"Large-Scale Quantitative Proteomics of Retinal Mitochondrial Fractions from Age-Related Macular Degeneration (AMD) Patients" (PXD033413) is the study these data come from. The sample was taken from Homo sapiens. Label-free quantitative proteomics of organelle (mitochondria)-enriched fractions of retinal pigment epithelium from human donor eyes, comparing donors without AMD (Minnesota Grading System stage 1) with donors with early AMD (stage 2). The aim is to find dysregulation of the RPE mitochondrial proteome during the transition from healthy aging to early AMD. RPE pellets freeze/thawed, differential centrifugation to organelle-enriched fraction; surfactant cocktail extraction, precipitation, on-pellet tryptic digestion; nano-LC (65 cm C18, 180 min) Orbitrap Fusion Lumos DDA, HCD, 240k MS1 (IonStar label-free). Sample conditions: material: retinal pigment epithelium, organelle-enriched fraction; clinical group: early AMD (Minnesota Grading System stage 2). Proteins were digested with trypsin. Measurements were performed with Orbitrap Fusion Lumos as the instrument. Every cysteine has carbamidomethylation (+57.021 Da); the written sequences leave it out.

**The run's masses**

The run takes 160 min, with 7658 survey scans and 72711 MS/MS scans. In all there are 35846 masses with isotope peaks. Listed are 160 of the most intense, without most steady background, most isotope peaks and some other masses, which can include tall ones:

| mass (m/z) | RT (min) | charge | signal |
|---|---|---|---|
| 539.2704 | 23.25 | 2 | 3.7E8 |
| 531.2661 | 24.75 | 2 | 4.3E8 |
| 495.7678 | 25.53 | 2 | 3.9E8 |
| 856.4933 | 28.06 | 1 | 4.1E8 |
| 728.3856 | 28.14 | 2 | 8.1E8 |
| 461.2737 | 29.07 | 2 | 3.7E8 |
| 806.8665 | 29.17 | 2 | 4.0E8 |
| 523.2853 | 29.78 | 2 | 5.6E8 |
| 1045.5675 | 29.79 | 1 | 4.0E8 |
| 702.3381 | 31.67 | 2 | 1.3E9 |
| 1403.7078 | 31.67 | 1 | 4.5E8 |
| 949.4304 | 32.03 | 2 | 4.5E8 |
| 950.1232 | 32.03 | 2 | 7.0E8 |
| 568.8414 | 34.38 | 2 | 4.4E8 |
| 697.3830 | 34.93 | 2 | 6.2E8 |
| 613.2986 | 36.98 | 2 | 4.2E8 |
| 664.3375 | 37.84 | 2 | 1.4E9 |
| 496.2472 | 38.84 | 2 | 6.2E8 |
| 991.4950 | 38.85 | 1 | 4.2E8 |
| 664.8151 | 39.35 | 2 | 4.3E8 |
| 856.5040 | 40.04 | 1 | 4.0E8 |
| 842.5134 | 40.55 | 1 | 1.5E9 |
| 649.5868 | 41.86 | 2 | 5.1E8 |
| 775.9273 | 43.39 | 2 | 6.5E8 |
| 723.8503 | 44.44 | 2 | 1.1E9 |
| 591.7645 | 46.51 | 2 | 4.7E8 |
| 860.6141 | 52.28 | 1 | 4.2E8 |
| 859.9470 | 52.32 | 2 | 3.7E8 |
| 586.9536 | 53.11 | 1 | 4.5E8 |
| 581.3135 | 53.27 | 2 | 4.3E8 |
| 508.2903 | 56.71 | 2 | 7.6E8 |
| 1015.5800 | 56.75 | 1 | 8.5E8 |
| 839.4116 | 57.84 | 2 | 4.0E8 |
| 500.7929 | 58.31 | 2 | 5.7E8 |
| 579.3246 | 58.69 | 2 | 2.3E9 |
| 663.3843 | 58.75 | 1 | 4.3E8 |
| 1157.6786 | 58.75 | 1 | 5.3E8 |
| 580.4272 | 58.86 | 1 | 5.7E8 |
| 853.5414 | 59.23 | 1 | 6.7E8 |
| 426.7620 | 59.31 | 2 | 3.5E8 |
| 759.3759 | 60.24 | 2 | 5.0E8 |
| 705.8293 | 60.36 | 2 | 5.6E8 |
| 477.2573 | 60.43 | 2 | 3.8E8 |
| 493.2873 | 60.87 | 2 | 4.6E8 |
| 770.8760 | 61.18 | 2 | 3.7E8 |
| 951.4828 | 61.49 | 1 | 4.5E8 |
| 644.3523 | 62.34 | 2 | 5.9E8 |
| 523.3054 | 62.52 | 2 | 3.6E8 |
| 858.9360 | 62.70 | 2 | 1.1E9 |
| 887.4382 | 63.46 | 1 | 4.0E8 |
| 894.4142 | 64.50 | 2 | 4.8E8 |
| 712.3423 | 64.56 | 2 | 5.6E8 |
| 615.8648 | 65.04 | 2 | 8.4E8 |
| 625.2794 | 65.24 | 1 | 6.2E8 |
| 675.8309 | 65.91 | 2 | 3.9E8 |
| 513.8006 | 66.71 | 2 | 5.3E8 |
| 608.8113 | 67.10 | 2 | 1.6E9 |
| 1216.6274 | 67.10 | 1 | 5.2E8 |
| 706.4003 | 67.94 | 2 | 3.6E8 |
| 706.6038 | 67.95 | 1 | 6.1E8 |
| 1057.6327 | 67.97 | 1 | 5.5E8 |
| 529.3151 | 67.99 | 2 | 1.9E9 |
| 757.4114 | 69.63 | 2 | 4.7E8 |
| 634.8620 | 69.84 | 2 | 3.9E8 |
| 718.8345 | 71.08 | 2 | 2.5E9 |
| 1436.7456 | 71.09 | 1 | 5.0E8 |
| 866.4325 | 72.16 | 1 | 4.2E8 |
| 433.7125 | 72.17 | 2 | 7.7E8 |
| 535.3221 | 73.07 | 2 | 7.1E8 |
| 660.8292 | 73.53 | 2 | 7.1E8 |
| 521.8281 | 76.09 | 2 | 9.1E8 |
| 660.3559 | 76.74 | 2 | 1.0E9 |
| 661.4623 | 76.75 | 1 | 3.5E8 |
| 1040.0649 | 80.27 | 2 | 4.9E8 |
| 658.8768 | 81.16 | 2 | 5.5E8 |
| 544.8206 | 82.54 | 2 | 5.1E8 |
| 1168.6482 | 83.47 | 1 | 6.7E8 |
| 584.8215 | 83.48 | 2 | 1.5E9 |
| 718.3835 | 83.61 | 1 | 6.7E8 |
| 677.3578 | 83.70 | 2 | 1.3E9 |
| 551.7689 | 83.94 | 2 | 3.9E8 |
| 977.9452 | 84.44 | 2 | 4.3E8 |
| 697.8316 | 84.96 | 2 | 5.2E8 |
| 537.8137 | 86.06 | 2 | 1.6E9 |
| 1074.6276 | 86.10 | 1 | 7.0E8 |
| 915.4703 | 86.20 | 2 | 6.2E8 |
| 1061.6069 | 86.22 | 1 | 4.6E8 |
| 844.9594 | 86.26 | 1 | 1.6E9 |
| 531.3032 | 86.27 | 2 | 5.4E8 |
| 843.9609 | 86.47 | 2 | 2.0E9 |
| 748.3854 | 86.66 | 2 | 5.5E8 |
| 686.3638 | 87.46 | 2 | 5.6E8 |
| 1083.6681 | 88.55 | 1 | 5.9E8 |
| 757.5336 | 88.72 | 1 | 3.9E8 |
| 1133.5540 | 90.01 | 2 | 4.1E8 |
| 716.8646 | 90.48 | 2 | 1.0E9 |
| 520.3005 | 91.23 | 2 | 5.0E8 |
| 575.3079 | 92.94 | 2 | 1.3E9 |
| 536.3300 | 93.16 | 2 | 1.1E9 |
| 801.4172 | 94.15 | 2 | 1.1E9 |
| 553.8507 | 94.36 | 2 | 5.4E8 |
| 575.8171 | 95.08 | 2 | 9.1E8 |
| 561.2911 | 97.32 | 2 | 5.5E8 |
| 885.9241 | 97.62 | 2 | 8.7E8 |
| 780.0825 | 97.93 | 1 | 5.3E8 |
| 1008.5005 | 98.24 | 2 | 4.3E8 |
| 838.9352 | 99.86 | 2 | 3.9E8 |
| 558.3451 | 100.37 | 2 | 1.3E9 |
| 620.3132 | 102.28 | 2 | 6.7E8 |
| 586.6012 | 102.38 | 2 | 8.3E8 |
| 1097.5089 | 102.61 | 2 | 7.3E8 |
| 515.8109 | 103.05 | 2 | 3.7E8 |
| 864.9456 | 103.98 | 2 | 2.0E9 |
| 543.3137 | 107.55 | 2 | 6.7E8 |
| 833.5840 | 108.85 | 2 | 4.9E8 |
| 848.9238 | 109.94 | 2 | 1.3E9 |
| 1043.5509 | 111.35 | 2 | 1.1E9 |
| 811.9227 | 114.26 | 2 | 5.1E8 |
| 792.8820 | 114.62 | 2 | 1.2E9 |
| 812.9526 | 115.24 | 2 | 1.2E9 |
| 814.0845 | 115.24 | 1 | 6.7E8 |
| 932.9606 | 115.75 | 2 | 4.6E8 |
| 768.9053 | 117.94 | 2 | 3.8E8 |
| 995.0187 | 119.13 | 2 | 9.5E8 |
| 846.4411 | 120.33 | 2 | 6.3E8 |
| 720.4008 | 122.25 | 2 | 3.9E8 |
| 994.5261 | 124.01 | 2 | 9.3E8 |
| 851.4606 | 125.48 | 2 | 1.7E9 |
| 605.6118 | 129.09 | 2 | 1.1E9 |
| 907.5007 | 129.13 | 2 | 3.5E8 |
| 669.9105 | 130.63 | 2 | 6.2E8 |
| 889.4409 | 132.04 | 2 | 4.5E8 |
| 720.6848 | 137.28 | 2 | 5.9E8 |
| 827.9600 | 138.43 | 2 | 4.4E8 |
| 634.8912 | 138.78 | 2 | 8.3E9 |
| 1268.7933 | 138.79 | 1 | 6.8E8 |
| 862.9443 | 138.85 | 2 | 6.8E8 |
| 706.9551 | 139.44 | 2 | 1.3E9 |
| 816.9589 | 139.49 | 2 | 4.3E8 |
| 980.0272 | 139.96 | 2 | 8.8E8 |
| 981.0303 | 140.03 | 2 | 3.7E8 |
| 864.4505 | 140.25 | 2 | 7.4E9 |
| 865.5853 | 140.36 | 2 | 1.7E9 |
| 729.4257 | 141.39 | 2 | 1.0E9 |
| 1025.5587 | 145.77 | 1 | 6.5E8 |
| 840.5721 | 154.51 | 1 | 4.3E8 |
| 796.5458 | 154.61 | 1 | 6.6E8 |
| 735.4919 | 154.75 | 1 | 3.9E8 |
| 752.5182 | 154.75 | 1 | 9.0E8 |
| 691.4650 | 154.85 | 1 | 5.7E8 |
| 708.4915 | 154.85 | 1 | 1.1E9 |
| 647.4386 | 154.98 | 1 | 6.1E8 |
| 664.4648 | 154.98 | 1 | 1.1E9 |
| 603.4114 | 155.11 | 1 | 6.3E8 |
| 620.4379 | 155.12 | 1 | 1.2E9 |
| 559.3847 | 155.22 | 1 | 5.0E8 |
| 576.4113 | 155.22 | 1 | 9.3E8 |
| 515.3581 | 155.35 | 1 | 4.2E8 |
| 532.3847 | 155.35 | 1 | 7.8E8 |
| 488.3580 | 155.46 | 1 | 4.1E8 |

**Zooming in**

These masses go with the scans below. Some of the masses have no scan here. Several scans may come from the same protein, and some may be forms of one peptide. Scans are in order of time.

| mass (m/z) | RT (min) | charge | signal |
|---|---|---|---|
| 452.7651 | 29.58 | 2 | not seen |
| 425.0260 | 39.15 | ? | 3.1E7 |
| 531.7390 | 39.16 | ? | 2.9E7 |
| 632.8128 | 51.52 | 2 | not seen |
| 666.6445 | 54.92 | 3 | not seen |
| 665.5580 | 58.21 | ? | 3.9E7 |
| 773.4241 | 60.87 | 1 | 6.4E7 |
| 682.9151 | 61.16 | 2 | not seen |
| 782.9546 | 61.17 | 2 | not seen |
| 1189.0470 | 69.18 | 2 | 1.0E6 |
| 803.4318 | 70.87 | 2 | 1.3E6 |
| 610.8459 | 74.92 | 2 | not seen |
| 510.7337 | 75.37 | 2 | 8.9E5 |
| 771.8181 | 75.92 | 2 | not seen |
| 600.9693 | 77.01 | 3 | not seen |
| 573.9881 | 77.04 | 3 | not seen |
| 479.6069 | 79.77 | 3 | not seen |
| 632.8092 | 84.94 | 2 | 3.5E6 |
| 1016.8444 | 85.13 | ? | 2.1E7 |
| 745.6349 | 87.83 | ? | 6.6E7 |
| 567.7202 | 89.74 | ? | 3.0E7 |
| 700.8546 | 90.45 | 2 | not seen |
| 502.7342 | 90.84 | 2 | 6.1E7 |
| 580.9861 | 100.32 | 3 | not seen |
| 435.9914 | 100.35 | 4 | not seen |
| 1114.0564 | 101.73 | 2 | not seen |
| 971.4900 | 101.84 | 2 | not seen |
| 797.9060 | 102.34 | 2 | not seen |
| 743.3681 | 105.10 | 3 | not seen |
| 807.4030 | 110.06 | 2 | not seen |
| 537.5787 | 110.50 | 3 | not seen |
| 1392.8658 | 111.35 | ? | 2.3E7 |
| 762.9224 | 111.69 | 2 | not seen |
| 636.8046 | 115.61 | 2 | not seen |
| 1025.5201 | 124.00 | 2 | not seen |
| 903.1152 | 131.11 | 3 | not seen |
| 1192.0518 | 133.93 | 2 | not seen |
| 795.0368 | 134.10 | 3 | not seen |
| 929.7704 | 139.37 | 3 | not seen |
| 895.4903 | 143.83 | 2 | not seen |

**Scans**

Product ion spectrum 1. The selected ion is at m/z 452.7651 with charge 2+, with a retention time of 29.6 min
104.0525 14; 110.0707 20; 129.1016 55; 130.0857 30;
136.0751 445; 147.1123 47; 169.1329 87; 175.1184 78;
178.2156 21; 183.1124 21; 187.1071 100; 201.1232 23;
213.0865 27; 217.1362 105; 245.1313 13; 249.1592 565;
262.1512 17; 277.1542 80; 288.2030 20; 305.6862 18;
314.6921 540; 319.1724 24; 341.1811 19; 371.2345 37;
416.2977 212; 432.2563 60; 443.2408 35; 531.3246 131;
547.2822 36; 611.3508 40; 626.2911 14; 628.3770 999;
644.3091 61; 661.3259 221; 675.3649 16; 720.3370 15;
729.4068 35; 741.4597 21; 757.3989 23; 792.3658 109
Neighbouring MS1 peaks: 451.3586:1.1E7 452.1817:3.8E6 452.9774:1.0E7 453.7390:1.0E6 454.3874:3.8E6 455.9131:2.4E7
What each peak is:
136.0751  imm Y
175.1184  y1
213.0865  int. PD
249.1592  a2
277.1542  b2
288.2030  y2
305.6862  y5-18^2
314.6921  y5^2
341.1811  int. PDK
371.2345  y6^2
416.2977  y3
531.3246  y4
611.3508  y5-17
628.3770  y5
741.4597  y6
ID: YLPDKLR
Estimated probability: 0.99
Other possibilities: none found

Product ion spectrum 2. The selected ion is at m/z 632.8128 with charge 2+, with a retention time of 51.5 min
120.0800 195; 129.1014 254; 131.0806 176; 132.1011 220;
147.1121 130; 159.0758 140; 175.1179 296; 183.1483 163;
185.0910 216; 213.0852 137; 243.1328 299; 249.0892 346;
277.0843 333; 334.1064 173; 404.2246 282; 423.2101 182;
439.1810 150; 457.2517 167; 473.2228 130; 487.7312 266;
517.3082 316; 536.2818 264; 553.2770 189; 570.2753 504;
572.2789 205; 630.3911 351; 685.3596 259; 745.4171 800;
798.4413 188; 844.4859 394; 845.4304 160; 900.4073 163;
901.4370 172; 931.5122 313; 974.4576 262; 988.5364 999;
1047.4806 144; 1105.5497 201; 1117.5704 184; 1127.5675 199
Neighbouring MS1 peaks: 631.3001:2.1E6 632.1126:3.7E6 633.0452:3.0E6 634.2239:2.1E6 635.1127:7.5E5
What each peak is:
175.1179  y1
213.0852  b2-64
249.0892  a2
277.0843  b2
334.1064  b3
404.2246  y3
457.2517  y8-18^2
517.3082  y4
630.3911  y5
745.4171  y6
844.4859  y7
931.5122  y8
988.5364  y9
1117.5704  y10
ID: M[+15.9949]EGSVDLLQTR
Estimated probability: 0.99
Other possibilities: none found

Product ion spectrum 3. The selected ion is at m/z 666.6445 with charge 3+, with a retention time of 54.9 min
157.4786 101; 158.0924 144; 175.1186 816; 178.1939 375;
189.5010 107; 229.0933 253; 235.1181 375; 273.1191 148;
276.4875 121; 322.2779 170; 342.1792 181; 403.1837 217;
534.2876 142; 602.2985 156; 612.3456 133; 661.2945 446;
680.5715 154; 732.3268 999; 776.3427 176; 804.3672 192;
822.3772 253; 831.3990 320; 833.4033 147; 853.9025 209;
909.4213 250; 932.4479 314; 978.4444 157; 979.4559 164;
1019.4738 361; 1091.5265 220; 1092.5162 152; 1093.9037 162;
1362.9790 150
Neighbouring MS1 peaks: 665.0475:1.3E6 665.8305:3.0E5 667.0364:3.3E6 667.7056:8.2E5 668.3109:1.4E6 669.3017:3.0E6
What each peak is:
158.0924  y1-17
175.1186  y1
235.1181  b2
403.1837  b3-18
534.2876  b4
661.2945  y5
732.3268  y6
831.3990  y7
932.4479  y8
979.4559  b7
1019.4738  y9
ID: HPWICQ[+0.9840]RSTVASMMHR
Estimated probability: 0.90
Other possibilities: none found

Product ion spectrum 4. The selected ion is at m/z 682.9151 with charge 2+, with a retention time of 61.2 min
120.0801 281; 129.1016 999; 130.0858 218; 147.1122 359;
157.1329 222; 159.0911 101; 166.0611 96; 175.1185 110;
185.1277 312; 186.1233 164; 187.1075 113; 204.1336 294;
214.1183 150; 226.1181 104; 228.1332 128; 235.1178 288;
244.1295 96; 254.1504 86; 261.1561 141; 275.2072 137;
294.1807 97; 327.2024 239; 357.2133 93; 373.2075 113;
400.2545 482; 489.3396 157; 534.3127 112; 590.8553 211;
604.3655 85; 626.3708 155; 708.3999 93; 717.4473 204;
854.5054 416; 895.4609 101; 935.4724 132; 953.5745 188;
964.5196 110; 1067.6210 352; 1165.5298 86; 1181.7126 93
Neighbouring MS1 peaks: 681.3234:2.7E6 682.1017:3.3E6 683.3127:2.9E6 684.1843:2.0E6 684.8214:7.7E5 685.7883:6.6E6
What each peak is:
129.1016  y1-18
130.0858  y1-17
147.1122  y1
157.1329  a2
185.1277  b2
275.2072  y2
327.2024  int. INV
489.3396  y4
534.3127  y9^2
590.8553  y10^2
604.3655  y5
626.3708  y11^2
717.4473  y6
854.5054  y7
953.5745  y8
1067.6210  y9
ID: IAINVHLDTLKK
Estimated probability: 0.99
Other possibilities: none found

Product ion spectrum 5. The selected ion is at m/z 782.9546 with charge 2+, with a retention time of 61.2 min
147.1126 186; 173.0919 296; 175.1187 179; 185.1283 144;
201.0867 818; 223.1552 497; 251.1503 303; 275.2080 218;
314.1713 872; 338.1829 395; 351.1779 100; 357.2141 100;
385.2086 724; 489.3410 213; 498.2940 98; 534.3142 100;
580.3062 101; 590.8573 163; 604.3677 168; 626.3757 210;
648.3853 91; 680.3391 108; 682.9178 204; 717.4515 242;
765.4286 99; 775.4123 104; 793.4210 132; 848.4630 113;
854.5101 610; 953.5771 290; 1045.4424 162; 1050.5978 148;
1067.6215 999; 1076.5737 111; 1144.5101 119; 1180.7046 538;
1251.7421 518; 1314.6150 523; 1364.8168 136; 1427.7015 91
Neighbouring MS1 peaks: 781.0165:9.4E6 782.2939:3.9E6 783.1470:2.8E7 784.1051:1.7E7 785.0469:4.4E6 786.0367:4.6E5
Relative to scan 4, the neutral mass is about 200.08 Da heavier. The peaks in common include that scan's y5, y6, y7, y8, y9, y9^2, y10^2 and y11^2. Moved by the same mass: that scan's b2 to 385.2086 (b4 here).
What each peak is:
147.1126  y1
173.0919  a2
185.1283  int. IA
201.0867  b2
223.1552  int. HL-28
251.1503  int. HL
275.2080  y2
314.1713  b3
351.1779  int. NVH
357.2141  a4
385.2086  b4
489.3410  y4
498.2940  b5
534.3142  y9^2
580.3062  b11-18^2
590.8573  y10^2
604.3677  y5
626.3757  y11^2
682.9178  y12^2
717.4515  y6
848.4630  b8
854.5101  y7
953.5771  y8
1050.5978  y9-17
1067.6215  y9
1076.5737  b10
1180.7046  y10
1251.7421  y11
1364.8168  y12
ID: AEIAINVHLDTLKK
Estimated probability: 0.99
Other possibilities: none found

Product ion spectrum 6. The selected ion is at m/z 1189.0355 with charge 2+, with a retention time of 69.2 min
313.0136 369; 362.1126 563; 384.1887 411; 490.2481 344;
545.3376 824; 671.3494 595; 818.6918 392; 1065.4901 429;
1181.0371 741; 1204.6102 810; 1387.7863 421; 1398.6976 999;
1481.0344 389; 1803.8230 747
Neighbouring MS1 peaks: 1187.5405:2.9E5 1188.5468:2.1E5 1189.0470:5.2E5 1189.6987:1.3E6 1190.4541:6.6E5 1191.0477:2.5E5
What each peak is:
362.1126  b3
545.3376  y5
671.3494  y12^2
1204.6102  y11
1398.6976  y13
1803.8230  y16
ID: NSCIVCNMGHSNTEIDVASLR
Estimated probability: 0.90
Other possibilities: none found

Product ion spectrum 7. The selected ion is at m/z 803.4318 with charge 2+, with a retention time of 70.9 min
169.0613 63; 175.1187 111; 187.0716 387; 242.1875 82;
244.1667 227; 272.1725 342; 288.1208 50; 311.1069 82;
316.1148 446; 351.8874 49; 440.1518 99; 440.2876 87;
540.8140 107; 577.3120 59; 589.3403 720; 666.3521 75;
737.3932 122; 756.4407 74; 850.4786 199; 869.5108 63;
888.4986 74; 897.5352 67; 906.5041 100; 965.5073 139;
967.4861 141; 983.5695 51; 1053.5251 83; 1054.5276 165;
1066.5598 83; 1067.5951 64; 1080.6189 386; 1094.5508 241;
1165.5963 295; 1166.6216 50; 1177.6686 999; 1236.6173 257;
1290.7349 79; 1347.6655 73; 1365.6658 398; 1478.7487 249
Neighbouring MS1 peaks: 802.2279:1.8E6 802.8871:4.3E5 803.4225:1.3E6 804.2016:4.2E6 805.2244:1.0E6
What each peak is:
169.0613  b2-18
175.1187  y1
187.0716  b2
272.1725  y2
288.1208  a3
316.1148  b3
540.8140  y9^2
589.3403  y10^2
756.4407  y6
869.5108  y7
983.5695  y8
1080.6189  y9
1177.6686  y10
ID: [+42.0106]-SGELPPNINIKEPR
Estimated probability: 0.99
Other possibilities: none found
Apparently also in the isolation window: KLEAAEDIAYQLSR/2 at m/z 803.92, with b2 242.1875, y6 737.3932, y7 850.4786, y8 965.5073, y9 1094.5508, y11 1236.6173, y12 1365.6658, y13 1478.7487

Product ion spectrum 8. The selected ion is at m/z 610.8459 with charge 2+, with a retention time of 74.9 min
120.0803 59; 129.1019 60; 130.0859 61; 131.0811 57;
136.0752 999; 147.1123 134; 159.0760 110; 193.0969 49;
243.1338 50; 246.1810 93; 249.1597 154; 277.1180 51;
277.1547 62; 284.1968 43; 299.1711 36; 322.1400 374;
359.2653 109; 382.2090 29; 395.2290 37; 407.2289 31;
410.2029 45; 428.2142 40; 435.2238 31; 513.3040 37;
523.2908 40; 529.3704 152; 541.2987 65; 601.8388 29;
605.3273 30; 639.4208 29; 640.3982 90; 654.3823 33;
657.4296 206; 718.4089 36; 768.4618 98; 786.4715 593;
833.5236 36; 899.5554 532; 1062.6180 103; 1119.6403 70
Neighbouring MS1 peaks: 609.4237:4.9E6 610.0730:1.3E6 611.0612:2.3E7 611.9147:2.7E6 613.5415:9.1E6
What each peak is:
129.1019  y1-18
130.0859  y1-17
131.0811  a2
136.0752  imm Y
147.1123  y1
159.0760  b2
243.1338  int. LE
246.1810  y2
249.1597  int. YL-28
277.1547  int. YL
284.1968  int. GLL
299.1711  int. QGL
322.1400  b3
359.2653  y3
407.2289  a4
428.2142  int. LEQG
435.2238  b4
529.3704  y5
601.8388  parent-18^2
640.3982  y6-17
657.4296  y6
768.4618  y7-18
786.4715  y7
899.5554  y8
1062.6180  y9
1119.6403  y10
ID: TGYLEQGLLVK
Estimated probability: 0.99
Other possibilities: none found

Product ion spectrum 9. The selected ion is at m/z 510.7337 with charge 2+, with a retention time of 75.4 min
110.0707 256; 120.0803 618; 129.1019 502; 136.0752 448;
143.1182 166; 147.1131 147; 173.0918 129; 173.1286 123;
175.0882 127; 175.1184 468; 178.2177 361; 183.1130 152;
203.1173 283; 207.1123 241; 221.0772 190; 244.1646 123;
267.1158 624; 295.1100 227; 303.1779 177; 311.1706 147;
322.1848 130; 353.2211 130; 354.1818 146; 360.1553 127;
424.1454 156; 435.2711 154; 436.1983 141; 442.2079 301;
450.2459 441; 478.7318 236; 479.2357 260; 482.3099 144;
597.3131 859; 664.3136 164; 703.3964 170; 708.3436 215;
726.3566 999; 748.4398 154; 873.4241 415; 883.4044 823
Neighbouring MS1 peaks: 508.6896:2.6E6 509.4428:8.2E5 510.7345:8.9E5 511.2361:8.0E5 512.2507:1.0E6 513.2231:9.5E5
What each peak is:
120.0803  imm F
175.1184  y1
267.1158  a2
295.1100  b2
303.1779  y2
360.1553  b3-64
450.2459  y3
478.7318  parent-64^2
479.2357  parent-64^2 iso1
597.3131  y4
708.3436  y5-18
726.3566  y5
873.4241  y6
ID: M[+15.9949]FEFFQR
Estimated probability: 0.99
Other possibilities: none found

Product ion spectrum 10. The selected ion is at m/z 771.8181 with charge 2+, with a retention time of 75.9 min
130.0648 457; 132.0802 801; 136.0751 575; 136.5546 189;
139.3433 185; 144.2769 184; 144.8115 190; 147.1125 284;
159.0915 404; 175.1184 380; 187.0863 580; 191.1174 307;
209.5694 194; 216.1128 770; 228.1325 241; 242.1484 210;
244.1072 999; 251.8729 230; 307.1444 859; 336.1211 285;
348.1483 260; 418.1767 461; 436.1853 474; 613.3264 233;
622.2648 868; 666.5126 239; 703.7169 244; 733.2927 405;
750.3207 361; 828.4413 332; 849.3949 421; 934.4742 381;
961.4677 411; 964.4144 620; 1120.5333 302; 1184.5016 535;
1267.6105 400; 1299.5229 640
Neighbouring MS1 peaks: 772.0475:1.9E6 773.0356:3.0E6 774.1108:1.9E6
What each peak is:
136.0751  imm Y
147.1125  y1
159.0915  imm W
216.1128  a2
228.1325  int. VQ
244.1072  b2
307.1444  y2
336.1211  int. DGY
418.1767  y3-18
436.1853  y3
622.2648  y4
733.2927  y5-17
750.3207  y5
849.3949  y6
964.4144  y7
1184.5016  y9
1299.5229  y10
ID: GWDGYDVQWECK
Estimated probability: 0.99
Other possibilities: none found

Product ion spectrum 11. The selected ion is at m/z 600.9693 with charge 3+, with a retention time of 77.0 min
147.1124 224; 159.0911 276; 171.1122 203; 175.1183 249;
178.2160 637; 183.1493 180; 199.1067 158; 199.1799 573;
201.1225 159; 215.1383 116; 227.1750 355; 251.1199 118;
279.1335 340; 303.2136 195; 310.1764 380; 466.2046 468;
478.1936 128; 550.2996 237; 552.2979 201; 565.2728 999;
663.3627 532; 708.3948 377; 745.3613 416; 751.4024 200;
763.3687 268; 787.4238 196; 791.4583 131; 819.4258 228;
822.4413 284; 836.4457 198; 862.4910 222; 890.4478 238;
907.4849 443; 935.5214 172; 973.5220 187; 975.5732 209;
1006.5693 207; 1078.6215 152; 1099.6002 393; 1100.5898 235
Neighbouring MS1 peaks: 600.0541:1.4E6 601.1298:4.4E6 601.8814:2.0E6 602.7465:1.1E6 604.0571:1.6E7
What each peak is:
147.1124  y1
310.1764  y2
466.2046  b4
552.2979  y4
565.2728  b5
708.3948  y6
745.3613  b7-18
763.3687  b7
819.4258  y7-17
836.4457  y7
890.4478  y8-17
907.4849  y8
ID: HNDVVPTMAQGVLEYK
Estimated probability: 0.85
Other possibilities: HNDVVPTMAQGVIEYK - 0.15

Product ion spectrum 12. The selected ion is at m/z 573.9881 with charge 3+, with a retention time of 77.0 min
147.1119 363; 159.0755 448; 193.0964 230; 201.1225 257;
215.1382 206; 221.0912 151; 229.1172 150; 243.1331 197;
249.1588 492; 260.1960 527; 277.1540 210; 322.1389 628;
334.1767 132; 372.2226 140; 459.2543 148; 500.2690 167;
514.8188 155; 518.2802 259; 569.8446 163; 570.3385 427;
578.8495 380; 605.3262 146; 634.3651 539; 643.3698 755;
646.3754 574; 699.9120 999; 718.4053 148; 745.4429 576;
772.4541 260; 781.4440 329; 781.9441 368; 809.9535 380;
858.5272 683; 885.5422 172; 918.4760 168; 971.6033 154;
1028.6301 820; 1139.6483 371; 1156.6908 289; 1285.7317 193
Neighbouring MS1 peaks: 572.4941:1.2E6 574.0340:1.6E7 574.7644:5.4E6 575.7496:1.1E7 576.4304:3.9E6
Against scan 8, this peptide measures about 499.27 Da heavier. Recurring here: that scan's b2, b3 and y1. Moved by the same mass: that scan's y2 to 745.4429 (y6 here), y3 to 858.5272 (y7 here), y5 to 1028.6301 (y9 here), y6 to 1156.6908 (y10 here), y7 to 1285.7317 (y11 here).
What each peak is:
147.1119  y1
159.0755  b2
193.0964  int. GY-28
215.1382  int. LE-28
221.0912  int. GY
243.1331  int. LE
249.1588  int. YL-28
260.1960  y2
277.1540  int. YL
322.1389  b3
334.1767  int. GYL
500.2690  y4-18
514.8188  y9^2
518.2802  y4
569.8446  y10-18^2
570.3385  y10-17^2
578.8495  y10^2
634.3651  y11-18^2
643.3698  y11^2
646.3754  y5
699.9120  y12^2
745.4429  y6
781.4440  y13^2
781.9441  y13^2 iso1
809.9535  y14^2
858.5272  y7
971.6033  y8
1028.6301  y9
1156.6908  y10
1285.7317  y11
ID: TGYLEQGLLVKEELK
Estimated probability: 0.99
Other possibilities: none found
Apparently also in the isolation window: EMISLLSPQK/2 at m/z 573.31, with y3 372.2226, y4 459.2543, y7 772.4541, y8 885.5422

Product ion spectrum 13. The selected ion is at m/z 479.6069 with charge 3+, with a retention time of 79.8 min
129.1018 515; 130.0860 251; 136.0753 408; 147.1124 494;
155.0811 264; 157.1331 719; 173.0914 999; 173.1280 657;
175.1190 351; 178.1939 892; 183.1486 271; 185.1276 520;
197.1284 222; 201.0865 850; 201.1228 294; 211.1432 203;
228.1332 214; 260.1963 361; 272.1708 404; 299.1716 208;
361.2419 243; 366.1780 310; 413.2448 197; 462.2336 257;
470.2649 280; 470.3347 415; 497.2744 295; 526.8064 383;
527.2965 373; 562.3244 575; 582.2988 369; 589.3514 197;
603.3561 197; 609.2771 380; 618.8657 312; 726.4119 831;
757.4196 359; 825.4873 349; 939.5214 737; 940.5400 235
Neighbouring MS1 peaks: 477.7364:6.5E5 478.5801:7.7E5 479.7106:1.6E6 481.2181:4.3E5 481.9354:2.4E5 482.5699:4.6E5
Relative to scan 5, the neutral mass is about 128.10 Da lighter. The peaks in common include scan 5's b2 and y1. Moved by the same mass: that scan's y4 to 361.2419 (y3 here), y6 to 589.3514 (y5 here), y7 to 726.4119 (y6 here), y8 to 825.4873 (y7 here), y9 to 939.5214 (y8 here).
What each peak is:
129.1018  y1-18
130.0860  y1-17
147.1124  y1
157.1331  int. IA-28
173.0914  a2
185.1276  int. IA
201.0865  b2
228.1332  int. IN
260.1963  y2
299.1716  int. AIN
361.2419  y3
366.1780  int. HLD
413.2448  y7^2
470.2649  y8^2
526.8064  y9^2
562.3244  y10^2
589.3514  y5
618.8657  y11^2
726.4119  y6
825.4873  y7
939.5214  y8
ID: AEIAINVHLDTLK
Estimated probability: 0.99
Other possibilities: none found

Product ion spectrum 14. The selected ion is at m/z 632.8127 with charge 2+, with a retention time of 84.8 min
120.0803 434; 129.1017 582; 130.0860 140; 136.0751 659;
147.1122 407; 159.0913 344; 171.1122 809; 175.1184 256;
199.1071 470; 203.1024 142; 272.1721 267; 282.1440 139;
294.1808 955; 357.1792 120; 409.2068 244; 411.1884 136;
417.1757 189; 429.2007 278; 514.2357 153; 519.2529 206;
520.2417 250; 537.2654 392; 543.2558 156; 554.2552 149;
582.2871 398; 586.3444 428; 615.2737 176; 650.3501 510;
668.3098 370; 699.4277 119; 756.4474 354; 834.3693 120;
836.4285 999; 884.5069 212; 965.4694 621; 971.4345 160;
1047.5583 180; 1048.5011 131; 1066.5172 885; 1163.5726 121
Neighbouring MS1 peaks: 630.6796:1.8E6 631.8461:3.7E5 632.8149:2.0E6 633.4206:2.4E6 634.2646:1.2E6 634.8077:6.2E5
What each peak is:
120.0803  imm F
129.1017  y1-18
130.0860  y1-17
147.1122  y1
159.0913  imm W
171.1122  a2
199.1071  b2
282.1440  b3-18
294.1808  y2
409.2068  y3
411.1884  b4-18
417.1757  int. TEW
429.2007  b4
519.2529  y4-18
520.2417  y4-17
537.2654  y4
543.2558  int. WIQD
582.2871  y9^2
615.2737  b5
650.3501  y5
836.4285  y6
965.4694  y7
971.4345  b8
1048.5011  y8-18
1066.5172  y8
1163.5726  y9
ID: TPTEWIQDFK
Estimated probability: 0.99
Other possibilities: none found

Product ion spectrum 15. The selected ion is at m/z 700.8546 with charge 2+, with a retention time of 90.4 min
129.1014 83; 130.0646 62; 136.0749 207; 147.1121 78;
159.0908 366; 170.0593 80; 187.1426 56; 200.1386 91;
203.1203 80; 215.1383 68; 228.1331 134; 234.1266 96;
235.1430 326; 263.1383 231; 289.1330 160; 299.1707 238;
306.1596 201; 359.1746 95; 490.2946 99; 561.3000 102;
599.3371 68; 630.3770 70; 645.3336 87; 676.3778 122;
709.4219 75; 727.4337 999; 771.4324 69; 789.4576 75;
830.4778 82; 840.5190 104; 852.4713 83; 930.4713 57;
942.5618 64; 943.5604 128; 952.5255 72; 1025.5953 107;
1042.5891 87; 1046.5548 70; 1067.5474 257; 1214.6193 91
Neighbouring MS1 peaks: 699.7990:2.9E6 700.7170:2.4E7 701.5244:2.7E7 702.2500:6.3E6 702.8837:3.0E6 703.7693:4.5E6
What each peak is:
129.1014  y1-18
136.0749  imm Y
147.1121  y1
159.0908  imm W
306.1596  a2
490.2946  y4
676.3778  y5
789.4576  y6
952.5255  y7
1067.5474  y8
1214.6193  y9
ID: WFDYLWTNKK
Estimated probability: 0.99
Other possibilities: none found
Apparently also in the isolation window: YVINAIPPTLTAK/2 at m/z 700.91, with b2 263.1383, b5 561.3000, y6 630.3770, y7 727.4337, b7 771.4324, y8 840.5190, y10 1025.5953

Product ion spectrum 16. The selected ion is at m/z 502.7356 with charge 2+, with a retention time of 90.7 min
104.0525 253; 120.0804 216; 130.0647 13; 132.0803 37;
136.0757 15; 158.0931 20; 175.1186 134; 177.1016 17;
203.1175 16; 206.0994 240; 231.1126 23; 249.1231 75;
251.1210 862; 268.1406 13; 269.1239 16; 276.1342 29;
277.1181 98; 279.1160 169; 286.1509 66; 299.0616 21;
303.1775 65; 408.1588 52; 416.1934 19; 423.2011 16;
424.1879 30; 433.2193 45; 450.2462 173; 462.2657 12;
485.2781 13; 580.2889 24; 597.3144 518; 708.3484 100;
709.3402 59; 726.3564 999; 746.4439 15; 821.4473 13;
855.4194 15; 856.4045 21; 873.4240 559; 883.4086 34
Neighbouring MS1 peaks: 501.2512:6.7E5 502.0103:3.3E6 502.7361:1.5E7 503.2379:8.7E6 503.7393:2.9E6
Against scan 9, the neutral mass is about 16.00 Da lighter. Shared peaks include that scan's y1, y2, y3, y4, y5 and y6. Shifted by that mass: that scan's b2 to 279.1160.
What each peak is:
104.0525  imm M
120.0804  imm F
158.0931  y1-17
175.1186  y1
249.1231  int. FE-28
251.1210  a2
276.1342  int. FQ
277.1181  int. FE
279.1160  b2
286.1509  y2-17
303.1775  y2
408.1588  b3
423.2011  int. FFQ
424.1879  int. FEF
433.2193  y3-17
450.2462  y3
580.2889  y4-17
597.3144  y4
708.3484  y5-18
726.3564  y5
855.4194  y6-18
856.4045  y6-17
873.4240  y6
ID: MFEFFQR
Estimated probability: 0.99
Other possibilities: none found

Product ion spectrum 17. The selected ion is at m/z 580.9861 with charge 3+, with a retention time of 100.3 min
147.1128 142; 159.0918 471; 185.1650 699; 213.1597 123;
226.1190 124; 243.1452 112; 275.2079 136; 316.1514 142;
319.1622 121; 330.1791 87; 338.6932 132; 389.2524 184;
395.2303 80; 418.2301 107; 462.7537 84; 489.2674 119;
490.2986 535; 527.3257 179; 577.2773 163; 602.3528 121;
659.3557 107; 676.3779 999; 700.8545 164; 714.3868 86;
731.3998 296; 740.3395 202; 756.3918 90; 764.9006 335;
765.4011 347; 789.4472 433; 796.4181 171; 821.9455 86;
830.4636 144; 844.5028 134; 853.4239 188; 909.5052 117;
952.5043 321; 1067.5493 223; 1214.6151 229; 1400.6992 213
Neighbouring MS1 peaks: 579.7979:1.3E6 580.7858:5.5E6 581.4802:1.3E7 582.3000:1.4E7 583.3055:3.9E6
Compared with scan 15, the neutral mass is about 340.24 Da heavier. Shared peaks include scan 15's y1, y4, y5, y8 and y9.
What each peak is:
147.1128  y1
159.0918  imm W
185.1650  a2
213.1597  b2
243.1452  int. NK
275.2079  y2
330.1791  y5-17^2
338.6932  y5^2
389.2524  y3
395.2303  y6^2
490.2986  y4
577.2773  int. KWFD
659.3557  y5-17
676.3779  y5
700.8545  y10^2
756.3918  y11-17^2
764.9006  y11^2
765.4011  y11^2 iso1
952.5043  b7
1067.5493  y8
1214.6151  y9
1400.6992  y10
ID: VIKWFDYLWTNKK
Estimated probability: 0.99
Other possibilities: none found

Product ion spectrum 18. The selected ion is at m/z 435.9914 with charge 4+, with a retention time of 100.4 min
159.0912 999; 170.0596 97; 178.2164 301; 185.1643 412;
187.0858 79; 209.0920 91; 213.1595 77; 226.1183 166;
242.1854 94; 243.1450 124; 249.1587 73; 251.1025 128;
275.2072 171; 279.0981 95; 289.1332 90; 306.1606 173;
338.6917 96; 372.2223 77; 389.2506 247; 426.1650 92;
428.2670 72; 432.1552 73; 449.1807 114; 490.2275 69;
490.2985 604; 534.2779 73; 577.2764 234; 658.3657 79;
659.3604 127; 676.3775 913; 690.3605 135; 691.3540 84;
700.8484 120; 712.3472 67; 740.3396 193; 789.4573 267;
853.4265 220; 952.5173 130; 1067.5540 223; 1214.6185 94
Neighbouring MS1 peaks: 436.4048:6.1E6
Same neutral mass as scan 17, in a different charge state and at about the same time. Shared peaks include that scan's y2, y3, y4, y5, y5^2, y8, y9 and y10^2.
What each peak is:
159.0912  imm W
185.1643  a2
213.1595  b2
242.1854  int. IK
243.1450  int. NK
251.1025  int. DY-28
275.2072  y2
279.0981  int. DY
338.6917  y5^2
372.2223  y3-17
389.2506  y3
426.1650  int. FDY
428.2670  int. IKW
449.1807  int. WFD
490.2985  y4
534.2779  y8^2
577.2764  int. KWFD
658.3657  y5-18
676.3775  y5
700.8484  y10^2
789.4573  y6
952.5173  y7
1067.5540  y8
1214.6185  y9
ID: VIKWFDYLWTNKK
Estimated probability: 0.99
Other possibilities: none found

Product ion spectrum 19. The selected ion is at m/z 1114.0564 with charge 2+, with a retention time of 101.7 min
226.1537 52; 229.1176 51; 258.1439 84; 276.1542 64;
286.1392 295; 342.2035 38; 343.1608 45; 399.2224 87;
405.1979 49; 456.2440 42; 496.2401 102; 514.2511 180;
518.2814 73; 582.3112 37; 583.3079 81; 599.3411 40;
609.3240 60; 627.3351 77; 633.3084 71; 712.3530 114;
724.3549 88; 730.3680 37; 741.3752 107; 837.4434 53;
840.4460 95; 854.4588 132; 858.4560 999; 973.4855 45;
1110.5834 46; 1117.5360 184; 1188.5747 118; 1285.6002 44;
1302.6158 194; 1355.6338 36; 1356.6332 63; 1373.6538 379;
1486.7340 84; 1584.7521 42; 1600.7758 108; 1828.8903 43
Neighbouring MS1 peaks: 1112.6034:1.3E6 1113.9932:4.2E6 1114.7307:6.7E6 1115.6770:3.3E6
What each peak is:
226.1537  int. PK
229.1176  int. LD
258.1439  a3
276.1542  y2
286.1392  b3
342.2035  int. LLD
343.1608  int. DLN
399.2224  b4
405.1979  y3
456.2440  int. LDLN
496.2401  b5-18
514.2511  b5
518.2814  y4
583.3079  int. PKDLE
599.3411  a6
609.3240  b6-18
627.3351  b6
633.3084  y5
712.3530  int. PKDLEE
724.3549  b7-17
741.3752  b7
840.4460  y7-18
854.4588  b8
858.4560  y7
973.4855  y8
1110.5834  b11
1117.5360  y10
1188.5747  y11
1285.6002  y12-17
1302.6158  y12
1355.6338  y13-18
1356.6332  y13-17
1373.6538  y13
1486.7340  y14
1600.7758  y15
1828.8903  y17
ID: DGLLDLNIANAGSDPKDLEEK
Estimated probability: 0.99
Other possibilities: none found

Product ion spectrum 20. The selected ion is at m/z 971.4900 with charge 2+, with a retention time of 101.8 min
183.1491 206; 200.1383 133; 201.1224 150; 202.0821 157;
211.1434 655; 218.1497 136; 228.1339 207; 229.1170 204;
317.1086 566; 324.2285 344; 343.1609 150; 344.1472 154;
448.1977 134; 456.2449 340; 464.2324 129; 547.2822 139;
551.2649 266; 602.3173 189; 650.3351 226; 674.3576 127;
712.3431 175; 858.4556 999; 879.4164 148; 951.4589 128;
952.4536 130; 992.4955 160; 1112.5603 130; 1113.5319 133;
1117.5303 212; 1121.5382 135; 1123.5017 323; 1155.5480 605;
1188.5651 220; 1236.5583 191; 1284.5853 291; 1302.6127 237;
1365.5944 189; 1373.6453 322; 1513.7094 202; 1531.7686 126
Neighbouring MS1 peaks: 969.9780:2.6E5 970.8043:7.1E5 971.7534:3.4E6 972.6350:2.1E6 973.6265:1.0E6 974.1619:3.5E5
Relative to scan 19, this peptide measures about 285.13 Da lighter. Shared peaks include that scan's y7, y10, y11, y12 and y13. Shifted by that mass: scan 19's b5 to 229.1170 (b2 here), b7 to 456.2449 (b4 here).
What each peak is:
201.1224  a2
229.1170  b2
343.1609  int. DLN
456.2449  b4
712.3431  int. PKDLEE
858.4556  y7
1117.5303  y10
1188.5651  y11
1284.5853  y12-18
1302.6127  y12
1373.6453  y13
ID: LDLNIANAGSDPKDLEEK
Estimated probability: 0.90
Other possibilities: none found

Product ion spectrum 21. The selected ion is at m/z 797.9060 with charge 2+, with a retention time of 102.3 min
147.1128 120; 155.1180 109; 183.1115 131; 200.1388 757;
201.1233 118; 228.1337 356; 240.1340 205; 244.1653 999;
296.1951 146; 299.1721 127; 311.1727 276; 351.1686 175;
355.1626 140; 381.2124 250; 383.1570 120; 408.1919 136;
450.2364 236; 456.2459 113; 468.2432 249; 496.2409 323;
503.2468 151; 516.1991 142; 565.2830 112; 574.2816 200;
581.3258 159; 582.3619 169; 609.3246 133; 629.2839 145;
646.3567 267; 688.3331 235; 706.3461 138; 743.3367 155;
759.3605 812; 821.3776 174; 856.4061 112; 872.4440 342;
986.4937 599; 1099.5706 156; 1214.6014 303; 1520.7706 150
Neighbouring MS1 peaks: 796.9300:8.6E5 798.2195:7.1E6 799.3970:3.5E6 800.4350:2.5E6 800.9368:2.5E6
What each peak is:
147.1128  y1
200.1388  int. LN-28
228.1337  int. LN
240.1340  a3
244.1653  y2
299.1721  int. NIA
381.2124  b4
456.2459  int. LDLN
468.2432  a5
496.2409  b5
503.2468  y5
574.2816  y6
581.3258  a6
609.3246  b6
688.3331  y7
706.3461  b7-17
759.3605  y8
872.4440  y9
986.4937  y10
1099.5706  y11
1214.6014  y12
ID: D[-18.0106]GLLDLNIANAGSDPK
Estimated probability: 0.85
Other possibilities: none found

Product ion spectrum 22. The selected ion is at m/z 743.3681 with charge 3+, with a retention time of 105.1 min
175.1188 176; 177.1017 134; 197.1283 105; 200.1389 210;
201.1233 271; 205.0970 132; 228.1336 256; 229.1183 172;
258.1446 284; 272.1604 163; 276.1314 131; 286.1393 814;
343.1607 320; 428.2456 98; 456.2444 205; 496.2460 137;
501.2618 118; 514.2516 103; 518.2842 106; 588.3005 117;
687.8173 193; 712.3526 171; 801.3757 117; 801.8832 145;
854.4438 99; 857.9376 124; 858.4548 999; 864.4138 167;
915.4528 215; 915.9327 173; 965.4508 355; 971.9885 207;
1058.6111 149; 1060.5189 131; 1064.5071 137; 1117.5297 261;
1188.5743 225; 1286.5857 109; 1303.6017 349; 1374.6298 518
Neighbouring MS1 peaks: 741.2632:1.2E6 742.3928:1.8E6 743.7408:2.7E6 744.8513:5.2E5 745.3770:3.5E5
Compared with scan 19, the neutral mass is about 0.98 Da heavier. Shared peaks include that scan's b3, b5, y4, y7, y10 and y11. Shifted by that mass: scan 19's y12 to 1303.6017, y13 to 1374.6298.
What each peak is:
200.1389  int. LN-28
201.1233  int. LD-28
228.1336  int. LN
229.1183  int. LD
258.1446  a3
286.1393  b3
343.1607  int. DLN
456.2444  int. LDLN
496.2460  b5-18
501.2618  y4-17
514.2516  b5
518.2842  y4
687.8173  y13^2
712.3526  int. PKDLEE
801.3757  y15^2
801.8832  y15^2 iso1
857.9376  y16^2
858.4548  y7
915.4528  y17^2
971.9885  y18^2
1060.5189  y9
1117.5297  y10
1188.5743  y11
1286.5857  y12-17
1303.6017  y12
1374.6298  y13
ID: DGLLDLNIAN[+0.9840]AGSDPKDLEEK
Estimated probability: 0.98
Other possibilities: none found

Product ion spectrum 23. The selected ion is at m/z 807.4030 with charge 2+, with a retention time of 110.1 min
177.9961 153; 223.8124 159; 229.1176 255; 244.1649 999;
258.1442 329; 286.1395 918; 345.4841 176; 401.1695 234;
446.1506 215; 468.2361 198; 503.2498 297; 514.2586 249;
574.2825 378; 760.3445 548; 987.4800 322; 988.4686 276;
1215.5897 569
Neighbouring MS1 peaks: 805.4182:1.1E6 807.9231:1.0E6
Against scan 22, this peptide measures about 614.29 Da lighter. The peaks in common include that scan's b3 and b5. Moved by the same mass: scan 22's y7 to 244.1649 (y2 here), y10 to 503.2498 (y5 here), y11 to 574.2825 (y6 here), y13 to 760.3445 (y8 here).
What each peak is:
229.1176  int. LD
244.1649  y2
258.1442  a3
286.1395  b3
503.2498  y5
514.2586  b5
574.2825  y6
760.3445  y8
987.4800  y10
1215.5897  y12
ID: DGLLDLNIAN[+0.9840]AGSDPK
Estimated probability: 0.98
Other possibilities: none found

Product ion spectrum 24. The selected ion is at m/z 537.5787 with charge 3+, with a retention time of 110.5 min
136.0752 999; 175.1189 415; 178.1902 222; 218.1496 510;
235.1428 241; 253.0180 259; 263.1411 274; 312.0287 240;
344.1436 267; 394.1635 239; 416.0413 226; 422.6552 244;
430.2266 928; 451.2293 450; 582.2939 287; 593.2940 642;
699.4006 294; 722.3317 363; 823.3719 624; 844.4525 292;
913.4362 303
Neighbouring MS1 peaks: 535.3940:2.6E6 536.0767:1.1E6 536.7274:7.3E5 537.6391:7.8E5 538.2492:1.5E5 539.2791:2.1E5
What each peak is:
136.0752  imm Y
218.1496  y2
344.1436  b3
430.2266  y4
593.2940  y5
722.3317  y6
823.3719  y7
ID: DDLMEALTEYPDAK
Estimated probability: 0.90
Other possibilities: none found

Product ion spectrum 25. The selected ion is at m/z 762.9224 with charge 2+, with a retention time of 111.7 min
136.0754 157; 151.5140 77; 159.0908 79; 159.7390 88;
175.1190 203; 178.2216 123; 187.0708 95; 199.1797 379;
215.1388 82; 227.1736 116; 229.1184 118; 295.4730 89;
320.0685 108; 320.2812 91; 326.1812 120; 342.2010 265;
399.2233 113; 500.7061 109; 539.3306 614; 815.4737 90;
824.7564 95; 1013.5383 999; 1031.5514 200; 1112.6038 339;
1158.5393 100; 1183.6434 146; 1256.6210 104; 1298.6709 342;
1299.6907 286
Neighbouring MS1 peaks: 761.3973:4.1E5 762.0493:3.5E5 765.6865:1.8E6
What each peak is:
136.0754  imm Y
175.1190  y1
187.0708  int. DA
199.1797  a2
227.1736  b2
229.1184  int. LD
326.1812  y3-17
342.2010  b3
399.2233  int. LDAV
539.3306  y5
815.4737  y7
1013.5383  y9
1112.6038  y10
1183.6434  y11
1298.6709  y12
ID: LLDAVD[-18.0106]TYIPVPAR
Estimated probability: 0.55
Other possibilities: LLDAVDT[-18.0106]YIPVPAR - 0.35

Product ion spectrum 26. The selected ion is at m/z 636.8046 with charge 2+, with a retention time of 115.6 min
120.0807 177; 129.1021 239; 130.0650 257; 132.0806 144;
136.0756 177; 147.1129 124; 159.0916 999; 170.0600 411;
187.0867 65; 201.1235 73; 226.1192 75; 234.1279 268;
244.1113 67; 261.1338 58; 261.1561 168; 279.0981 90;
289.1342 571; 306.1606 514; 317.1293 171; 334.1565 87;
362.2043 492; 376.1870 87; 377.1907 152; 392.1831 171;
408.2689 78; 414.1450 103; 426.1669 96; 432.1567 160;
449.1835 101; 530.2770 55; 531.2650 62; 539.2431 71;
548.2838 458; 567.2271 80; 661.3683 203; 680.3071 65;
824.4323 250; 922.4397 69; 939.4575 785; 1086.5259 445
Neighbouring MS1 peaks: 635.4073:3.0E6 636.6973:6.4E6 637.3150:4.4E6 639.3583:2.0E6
Against scan 15, this peptide measures about 128.10 Da lighter. Shared peaks include scan 15's y1. Moved by the same mass: that scan's y4 to 362.2043 (y3 here), y5 to 548.2838 (y4 here), y6 to 661.3683 (y5 here), y7 to 824.4323 (y6 here), y8 to 939.4575 (y7 here).
What each peak is:
120.0807  imm F
129.1021  y1-18
136.0756  imm Y
147.1129  y1
159.0916  imm W
261.1561  y2
279.0981  int. DY
306.1606  a2
334.1565  b2
362.2043  y3
392.1831  int. DYL
426.1669  int. FDY
449.1835  b3
530.2770  y4-18
548.2838  y4
661.3683  y5
824.4323  y6
922.4397  y7-17
939.4575  y7
1086.5259  y8
ID: WFDYLWTNK
Estimated probability: 0.99
Other possibilities: none found

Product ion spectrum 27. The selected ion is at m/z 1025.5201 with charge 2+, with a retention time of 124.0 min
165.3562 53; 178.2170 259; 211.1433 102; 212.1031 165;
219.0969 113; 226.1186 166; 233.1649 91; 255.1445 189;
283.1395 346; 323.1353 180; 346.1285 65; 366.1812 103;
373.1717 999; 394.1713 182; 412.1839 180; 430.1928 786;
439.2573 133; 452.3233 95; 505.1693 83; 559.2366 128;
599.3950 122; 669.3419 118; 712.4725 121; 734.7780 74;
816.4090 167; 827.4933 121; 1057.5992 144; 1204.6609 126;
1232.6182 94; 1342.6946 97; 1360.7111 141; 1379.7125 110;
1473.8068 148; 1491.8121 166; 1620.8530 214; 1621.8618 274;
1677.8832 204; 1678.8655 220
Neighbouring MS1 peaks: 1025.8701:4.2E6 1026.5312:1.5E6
What each peak is:
211.1433  int. PL
212.1031  int. GPG
219.0969  y2
226.1186  int. PGA
233.1649  a2
283.1395  int. GPGA
373.1717  y4
412.1839  y5-18
430.1928  y5
439.2573  int. PLID
452.3233  int. LKPL
559.2366  y6
599.3950  b5
669.3419  int. PLIDTE
712.4725  b6
827.4933  b7
1057.5992  b9
1204.6609  b10
1360.7111  b12-18
1473.8068  b13-18
1491.8121  b13
1620.8530  b14
1621.8618  b14 iso1
1677.8832  b15
ID: FLKPLIDTEFSSIEGPGAE
Estimated probability: 0.99
Other possibilities: none found

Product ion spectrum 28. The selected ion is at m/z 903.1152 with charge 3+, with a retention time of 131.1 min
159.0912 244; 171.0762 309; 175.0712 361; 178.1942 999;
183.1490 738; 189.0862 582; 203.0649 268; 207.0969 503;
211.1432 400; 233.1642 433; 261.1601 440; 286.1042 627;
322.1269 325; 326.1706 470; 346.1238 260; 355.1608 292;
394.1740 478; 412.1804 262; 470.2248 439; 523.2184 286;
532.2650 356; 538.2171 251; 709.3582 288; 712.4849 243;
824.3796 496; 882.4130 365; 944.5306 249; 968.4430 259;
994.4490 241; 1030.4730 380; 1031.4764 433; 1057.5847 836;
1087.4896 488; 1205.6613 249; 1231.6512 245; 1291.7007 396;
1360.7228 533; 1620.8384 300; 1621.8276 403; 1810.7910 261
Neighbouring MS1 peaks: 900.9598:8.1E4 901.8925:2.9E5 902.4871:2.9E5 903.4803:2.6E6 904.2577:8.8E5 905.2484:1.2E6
Against scan 27, the neutral mass is about 657.30 Da heavier. Shared peaks include that scan's b6, b9 and b14. Moved by the same mass: scan 27's y4 to 1030.4730 (y11 here), y5 to 1087.4896 (y12 here).
What each peak is:
189.0862  y2-18
207.0969  y2
233.1642  a2
261.1601  b2
322.1269  y3
326.1706  int. PID
346.1238  int. DTE
355.1608  int. PGAE
532.2650  y5
712.4849  b6
1030.4730  y11
1031.4764  y11 iso1
1057.5847  b9
1087.4896  y12
1291.7007  b11
1360.7228  b12-18
1620.8384  b14
ID: FLKPLIDTEFSSIEGPGAESGPIDST
Estimated probability: 0.90
Other possibilities: none found

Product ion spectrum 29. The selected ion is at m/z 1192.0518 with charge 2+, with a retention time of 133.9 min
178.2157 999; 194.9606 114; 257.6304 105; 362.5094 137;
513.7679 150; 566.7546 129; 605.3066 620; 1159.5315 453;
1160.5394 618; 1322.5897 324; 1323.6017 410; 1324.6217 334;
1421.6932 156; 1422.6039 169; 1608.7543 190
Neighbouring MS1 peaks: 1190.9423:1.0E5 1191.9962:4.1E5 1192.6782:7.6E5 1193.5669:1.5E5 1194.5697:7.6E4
What each peak is:
605.3066  y5
1159.5315  y10
1160.5394  y10 iso1
1322.5897  y11
1323.6017  y11 iso1
1421.6932  y12
ID: AIGFGNDTWVYPDINDPEFGR
Estimated probability: 0.60
Other possibilities: none found

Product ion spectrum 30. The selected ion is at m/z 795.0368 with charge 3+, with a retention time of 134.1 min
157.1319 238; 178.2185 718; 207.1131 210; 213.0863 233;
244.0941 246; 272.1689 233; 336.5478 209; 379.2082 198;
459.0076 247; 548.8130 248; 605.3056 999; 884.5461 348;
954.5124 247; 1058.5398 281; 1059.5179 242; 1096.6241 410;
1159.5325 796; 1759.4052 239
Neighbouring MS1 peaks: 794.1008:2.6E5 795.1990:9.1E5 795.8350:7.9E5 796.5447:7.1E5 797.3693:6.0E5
What each peak is:
157.1319  a2
379.2082  y3
605.3056  y5
1159.5325  y10
ID: AIGFGNDTWVYPDINDPEFGR
Estimated probability: 0.60
Other possibilities: none found

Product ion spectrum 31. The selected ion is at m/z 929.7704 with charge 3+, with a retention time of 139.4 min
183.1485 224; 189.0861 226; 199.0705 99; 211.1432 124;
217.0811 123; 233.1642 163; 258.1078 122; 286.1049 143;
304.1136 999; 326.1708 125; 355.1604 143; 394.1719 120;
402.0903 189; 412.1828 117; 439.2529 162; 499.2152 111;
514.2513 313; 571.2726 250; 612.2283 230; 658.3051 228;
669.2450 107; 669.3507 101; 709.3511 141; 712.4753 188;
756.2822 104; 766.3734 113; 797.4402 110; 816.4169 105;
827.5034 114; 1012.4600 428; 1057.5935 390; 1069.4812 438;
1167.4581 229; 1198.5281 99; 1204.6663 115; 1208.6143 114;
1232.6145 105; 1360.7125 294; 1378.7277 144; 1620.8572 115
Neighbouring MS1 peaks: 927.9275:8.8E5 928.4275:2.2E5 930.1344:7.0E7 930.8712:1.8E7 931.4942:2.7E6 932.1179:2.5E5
Against scan 28, this peptide measures about 79.97 Da heavier. The peaks in common include that scan's b6, b9 and b14. Moved by the same mass: that scan's y3 to 402.0903, y5 to 612.2283, y12 to 1167.4581.
What each peak is:
183.1485  int. PL-28
189.0861  y2-98
199.0705  int. DT-18
211.1432  int. PL
217.0811  int. DT
233.1642  a2
258.1078  int. GAE
304.1136  y3-98
326.1708  int. PID
355.1604  int. PGAE
402.0903  y3
439.2529  int. PLID
499.2152  int. PGAESG
514.2513  y5-98
571.2726  y6-98
612.2283  y5
658.3051  y7-98
669.2450  y6
669.3507  int. PLIDTE
712.4753  b6
756.2822  y7
827.5034  b7
1012.4600  y11-98
1057.5935  b9
1069.4812  y12-98
1167.4581  y12
1198.5281  y13-98
1204.6663  b10
1360.7125  b12-18
1378.7277  b12
1620.8572  b14
ID: FLKPLIDTEFSSIEGPGAESGPIDST[+79.9663]
Estimated probability: 0.60
Other possibilities: FLKPLIDTEFSSIEGPGAESGPIDS[+79.9663]T - 0.40

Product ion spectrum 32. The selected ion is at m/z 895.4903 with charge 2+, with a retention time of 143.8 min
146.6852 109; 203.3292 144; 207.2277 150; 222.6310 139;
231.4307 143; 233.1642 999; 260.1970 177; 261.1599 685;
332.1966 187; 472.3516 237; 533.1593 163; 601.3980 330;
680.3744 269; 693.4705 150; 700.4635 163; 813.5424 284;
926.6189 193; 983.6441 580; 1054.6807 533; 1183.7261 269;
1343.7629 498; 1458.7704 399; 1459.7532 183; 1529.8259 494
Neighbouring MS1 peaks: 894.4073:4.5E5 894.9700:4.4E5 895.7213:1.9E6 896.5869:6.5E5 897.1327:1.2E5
What each peak is:
233.1642  a2
260.1970  y2
261.1599  b2
332.1966  b3
472.3516  y4
601.3980  y5
700.4635  y6
813.5424  y7
926.6189  y8
983.6441  y9
1054.6807  y10
1183.7261  y11
1343.7629  y12
1458.7704  y13
1529.8259  y14
ID: IFADCEAGLLVELVLK
Estimated probability: 0.99
Other possibilities: none found

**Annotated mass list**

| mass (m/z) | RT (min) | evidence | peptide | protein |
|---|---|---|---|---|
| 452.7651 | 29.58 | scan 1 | YLPDKLR | CNGA1 |
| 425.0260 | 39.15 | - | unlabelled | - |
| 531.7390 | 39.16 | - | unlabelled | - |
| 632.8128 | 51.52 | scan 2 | M[+15.9949]EGSVDLLQTR | CNGA1 |
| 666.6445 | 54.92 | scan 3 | HPWICQ[+0.9840]RSTVASMMHR | CAMK2D |
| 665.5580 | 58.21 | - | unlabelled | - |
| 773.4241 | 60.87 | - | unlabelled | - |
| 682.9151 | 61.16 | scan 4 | IAINVHLDTLKK | CNGA1 (or a close relative) |
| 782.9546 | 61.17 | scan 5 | AEIAINVHLDTLKK | CNGA1 (or a close relative) |
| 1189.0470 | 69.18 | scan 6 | NSCIVCNMGHSNTEIDVASLR | AHCYL2 |
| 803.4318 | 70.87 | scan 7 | [+42.0106]-SGELPPNINIKEPR | SFXN1 |
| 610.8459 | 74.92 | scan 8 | TGYLEQGLLVK | CNGA1 |
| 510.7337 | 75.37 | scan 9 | M[+15.9949]FEFFQR | CNGA1 |
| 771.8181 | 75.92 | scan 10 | GWDGYDVQWECK | SARAF |
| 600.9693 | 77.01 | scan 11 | HNDVVPTMAQGVLEYK | PDK2 (or a close relative) |
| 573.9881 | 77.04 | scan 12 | TGYLEQGLLVKEELK | CNGA1 |
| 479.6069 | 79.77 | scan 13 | AEIAINVHLDTLK | CNGA1 (or a close relative) |
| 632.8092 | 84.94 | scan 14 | TPTEWIQDFK | THEM4 |
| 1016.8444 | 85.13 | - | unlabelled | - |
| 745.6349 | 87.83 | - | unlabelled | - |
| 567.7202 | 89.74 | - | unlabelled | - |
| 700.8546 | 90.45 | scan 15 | WFDYLWTNKK | CNGA1 (or a close relative) |
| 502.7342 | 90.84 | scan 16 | MFEFFQR | CNGA1 |
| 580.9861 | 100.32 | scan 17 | VIKWFDYLWTNKK | CNGA1 |
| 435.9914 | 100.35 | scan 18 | VIKWFDYLWTNKK | CNGA1 |
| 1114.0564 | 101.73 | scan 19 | DGLLDLNIANAGSDPKDLEEK | CNGA1 |
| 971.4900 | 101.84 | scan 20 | LDLNIANAGSDPKDLEEK | CNGA1 |
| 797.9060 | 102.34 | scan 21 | D[-18.0106]GLLDLNIANAGSDPK | CNGA1 |
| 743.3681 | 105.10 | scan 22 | DGLLDLNIAN[+0.9840]AGSDPKDLEEK | CNGA1 |
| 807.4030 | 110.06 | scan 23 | DGLLDLNIAN[+0.9840]AGSDPK | CNGA1 |
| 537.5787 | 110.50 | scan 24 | DDLMEALTEYPDAK | CNGA1 |
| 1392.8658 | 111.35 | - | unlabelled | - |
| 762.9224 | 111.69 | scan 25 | LLDAVD[-18.0106]TYIPVPAR (site uncertain) | TUFM |
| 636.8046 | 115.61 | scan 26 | WFDYLWTNK | CNGA1 (or a close relative) |
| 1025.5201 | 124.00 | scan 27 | FLKPLIDTEFSSIEGPGAE | CNGA1 |
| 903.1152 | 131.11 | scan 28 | FLKPLIDTEFSSIEGPGAESGPIDST | CNGA1 |
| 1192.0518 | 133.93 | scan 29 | AIGFGNDTWVYPDINDPEFGR (uncertain) | CNGA1, if the peptide is right |
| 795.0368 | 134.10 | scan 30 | AIGFGNDTWVYPDINDPEFGR (uncertain) | CNGA1, if the peptide is right |
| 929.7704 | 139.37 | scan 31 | FLKPLIDTEFSSIEGPGAESGPIDST[+79.9663] (site uncertain) | CNGA1 |
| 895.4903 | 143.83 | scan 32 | IFADCEAGLLVELVLK | CNGA1 |

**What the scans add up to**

- Scans 1, 2, 4, 5, 8, 9, 12, 13, 15, 16, 17, 18, 19, 20, 21, 22, 23, 24, 26, 27, 28, 31 and 32: 18 peptides of Cyclic nucleotide-gated channel alpha-1 (CNGA1, P29973). These scans cover residues 217-231, 277-283, 430-442, 452-472, 475-490, 575-588, 602-622, 626-636 and 661-686 of its 686 residues. 5 of the peptides could also come from a close relative. Scans 29 and 30 may belong here too.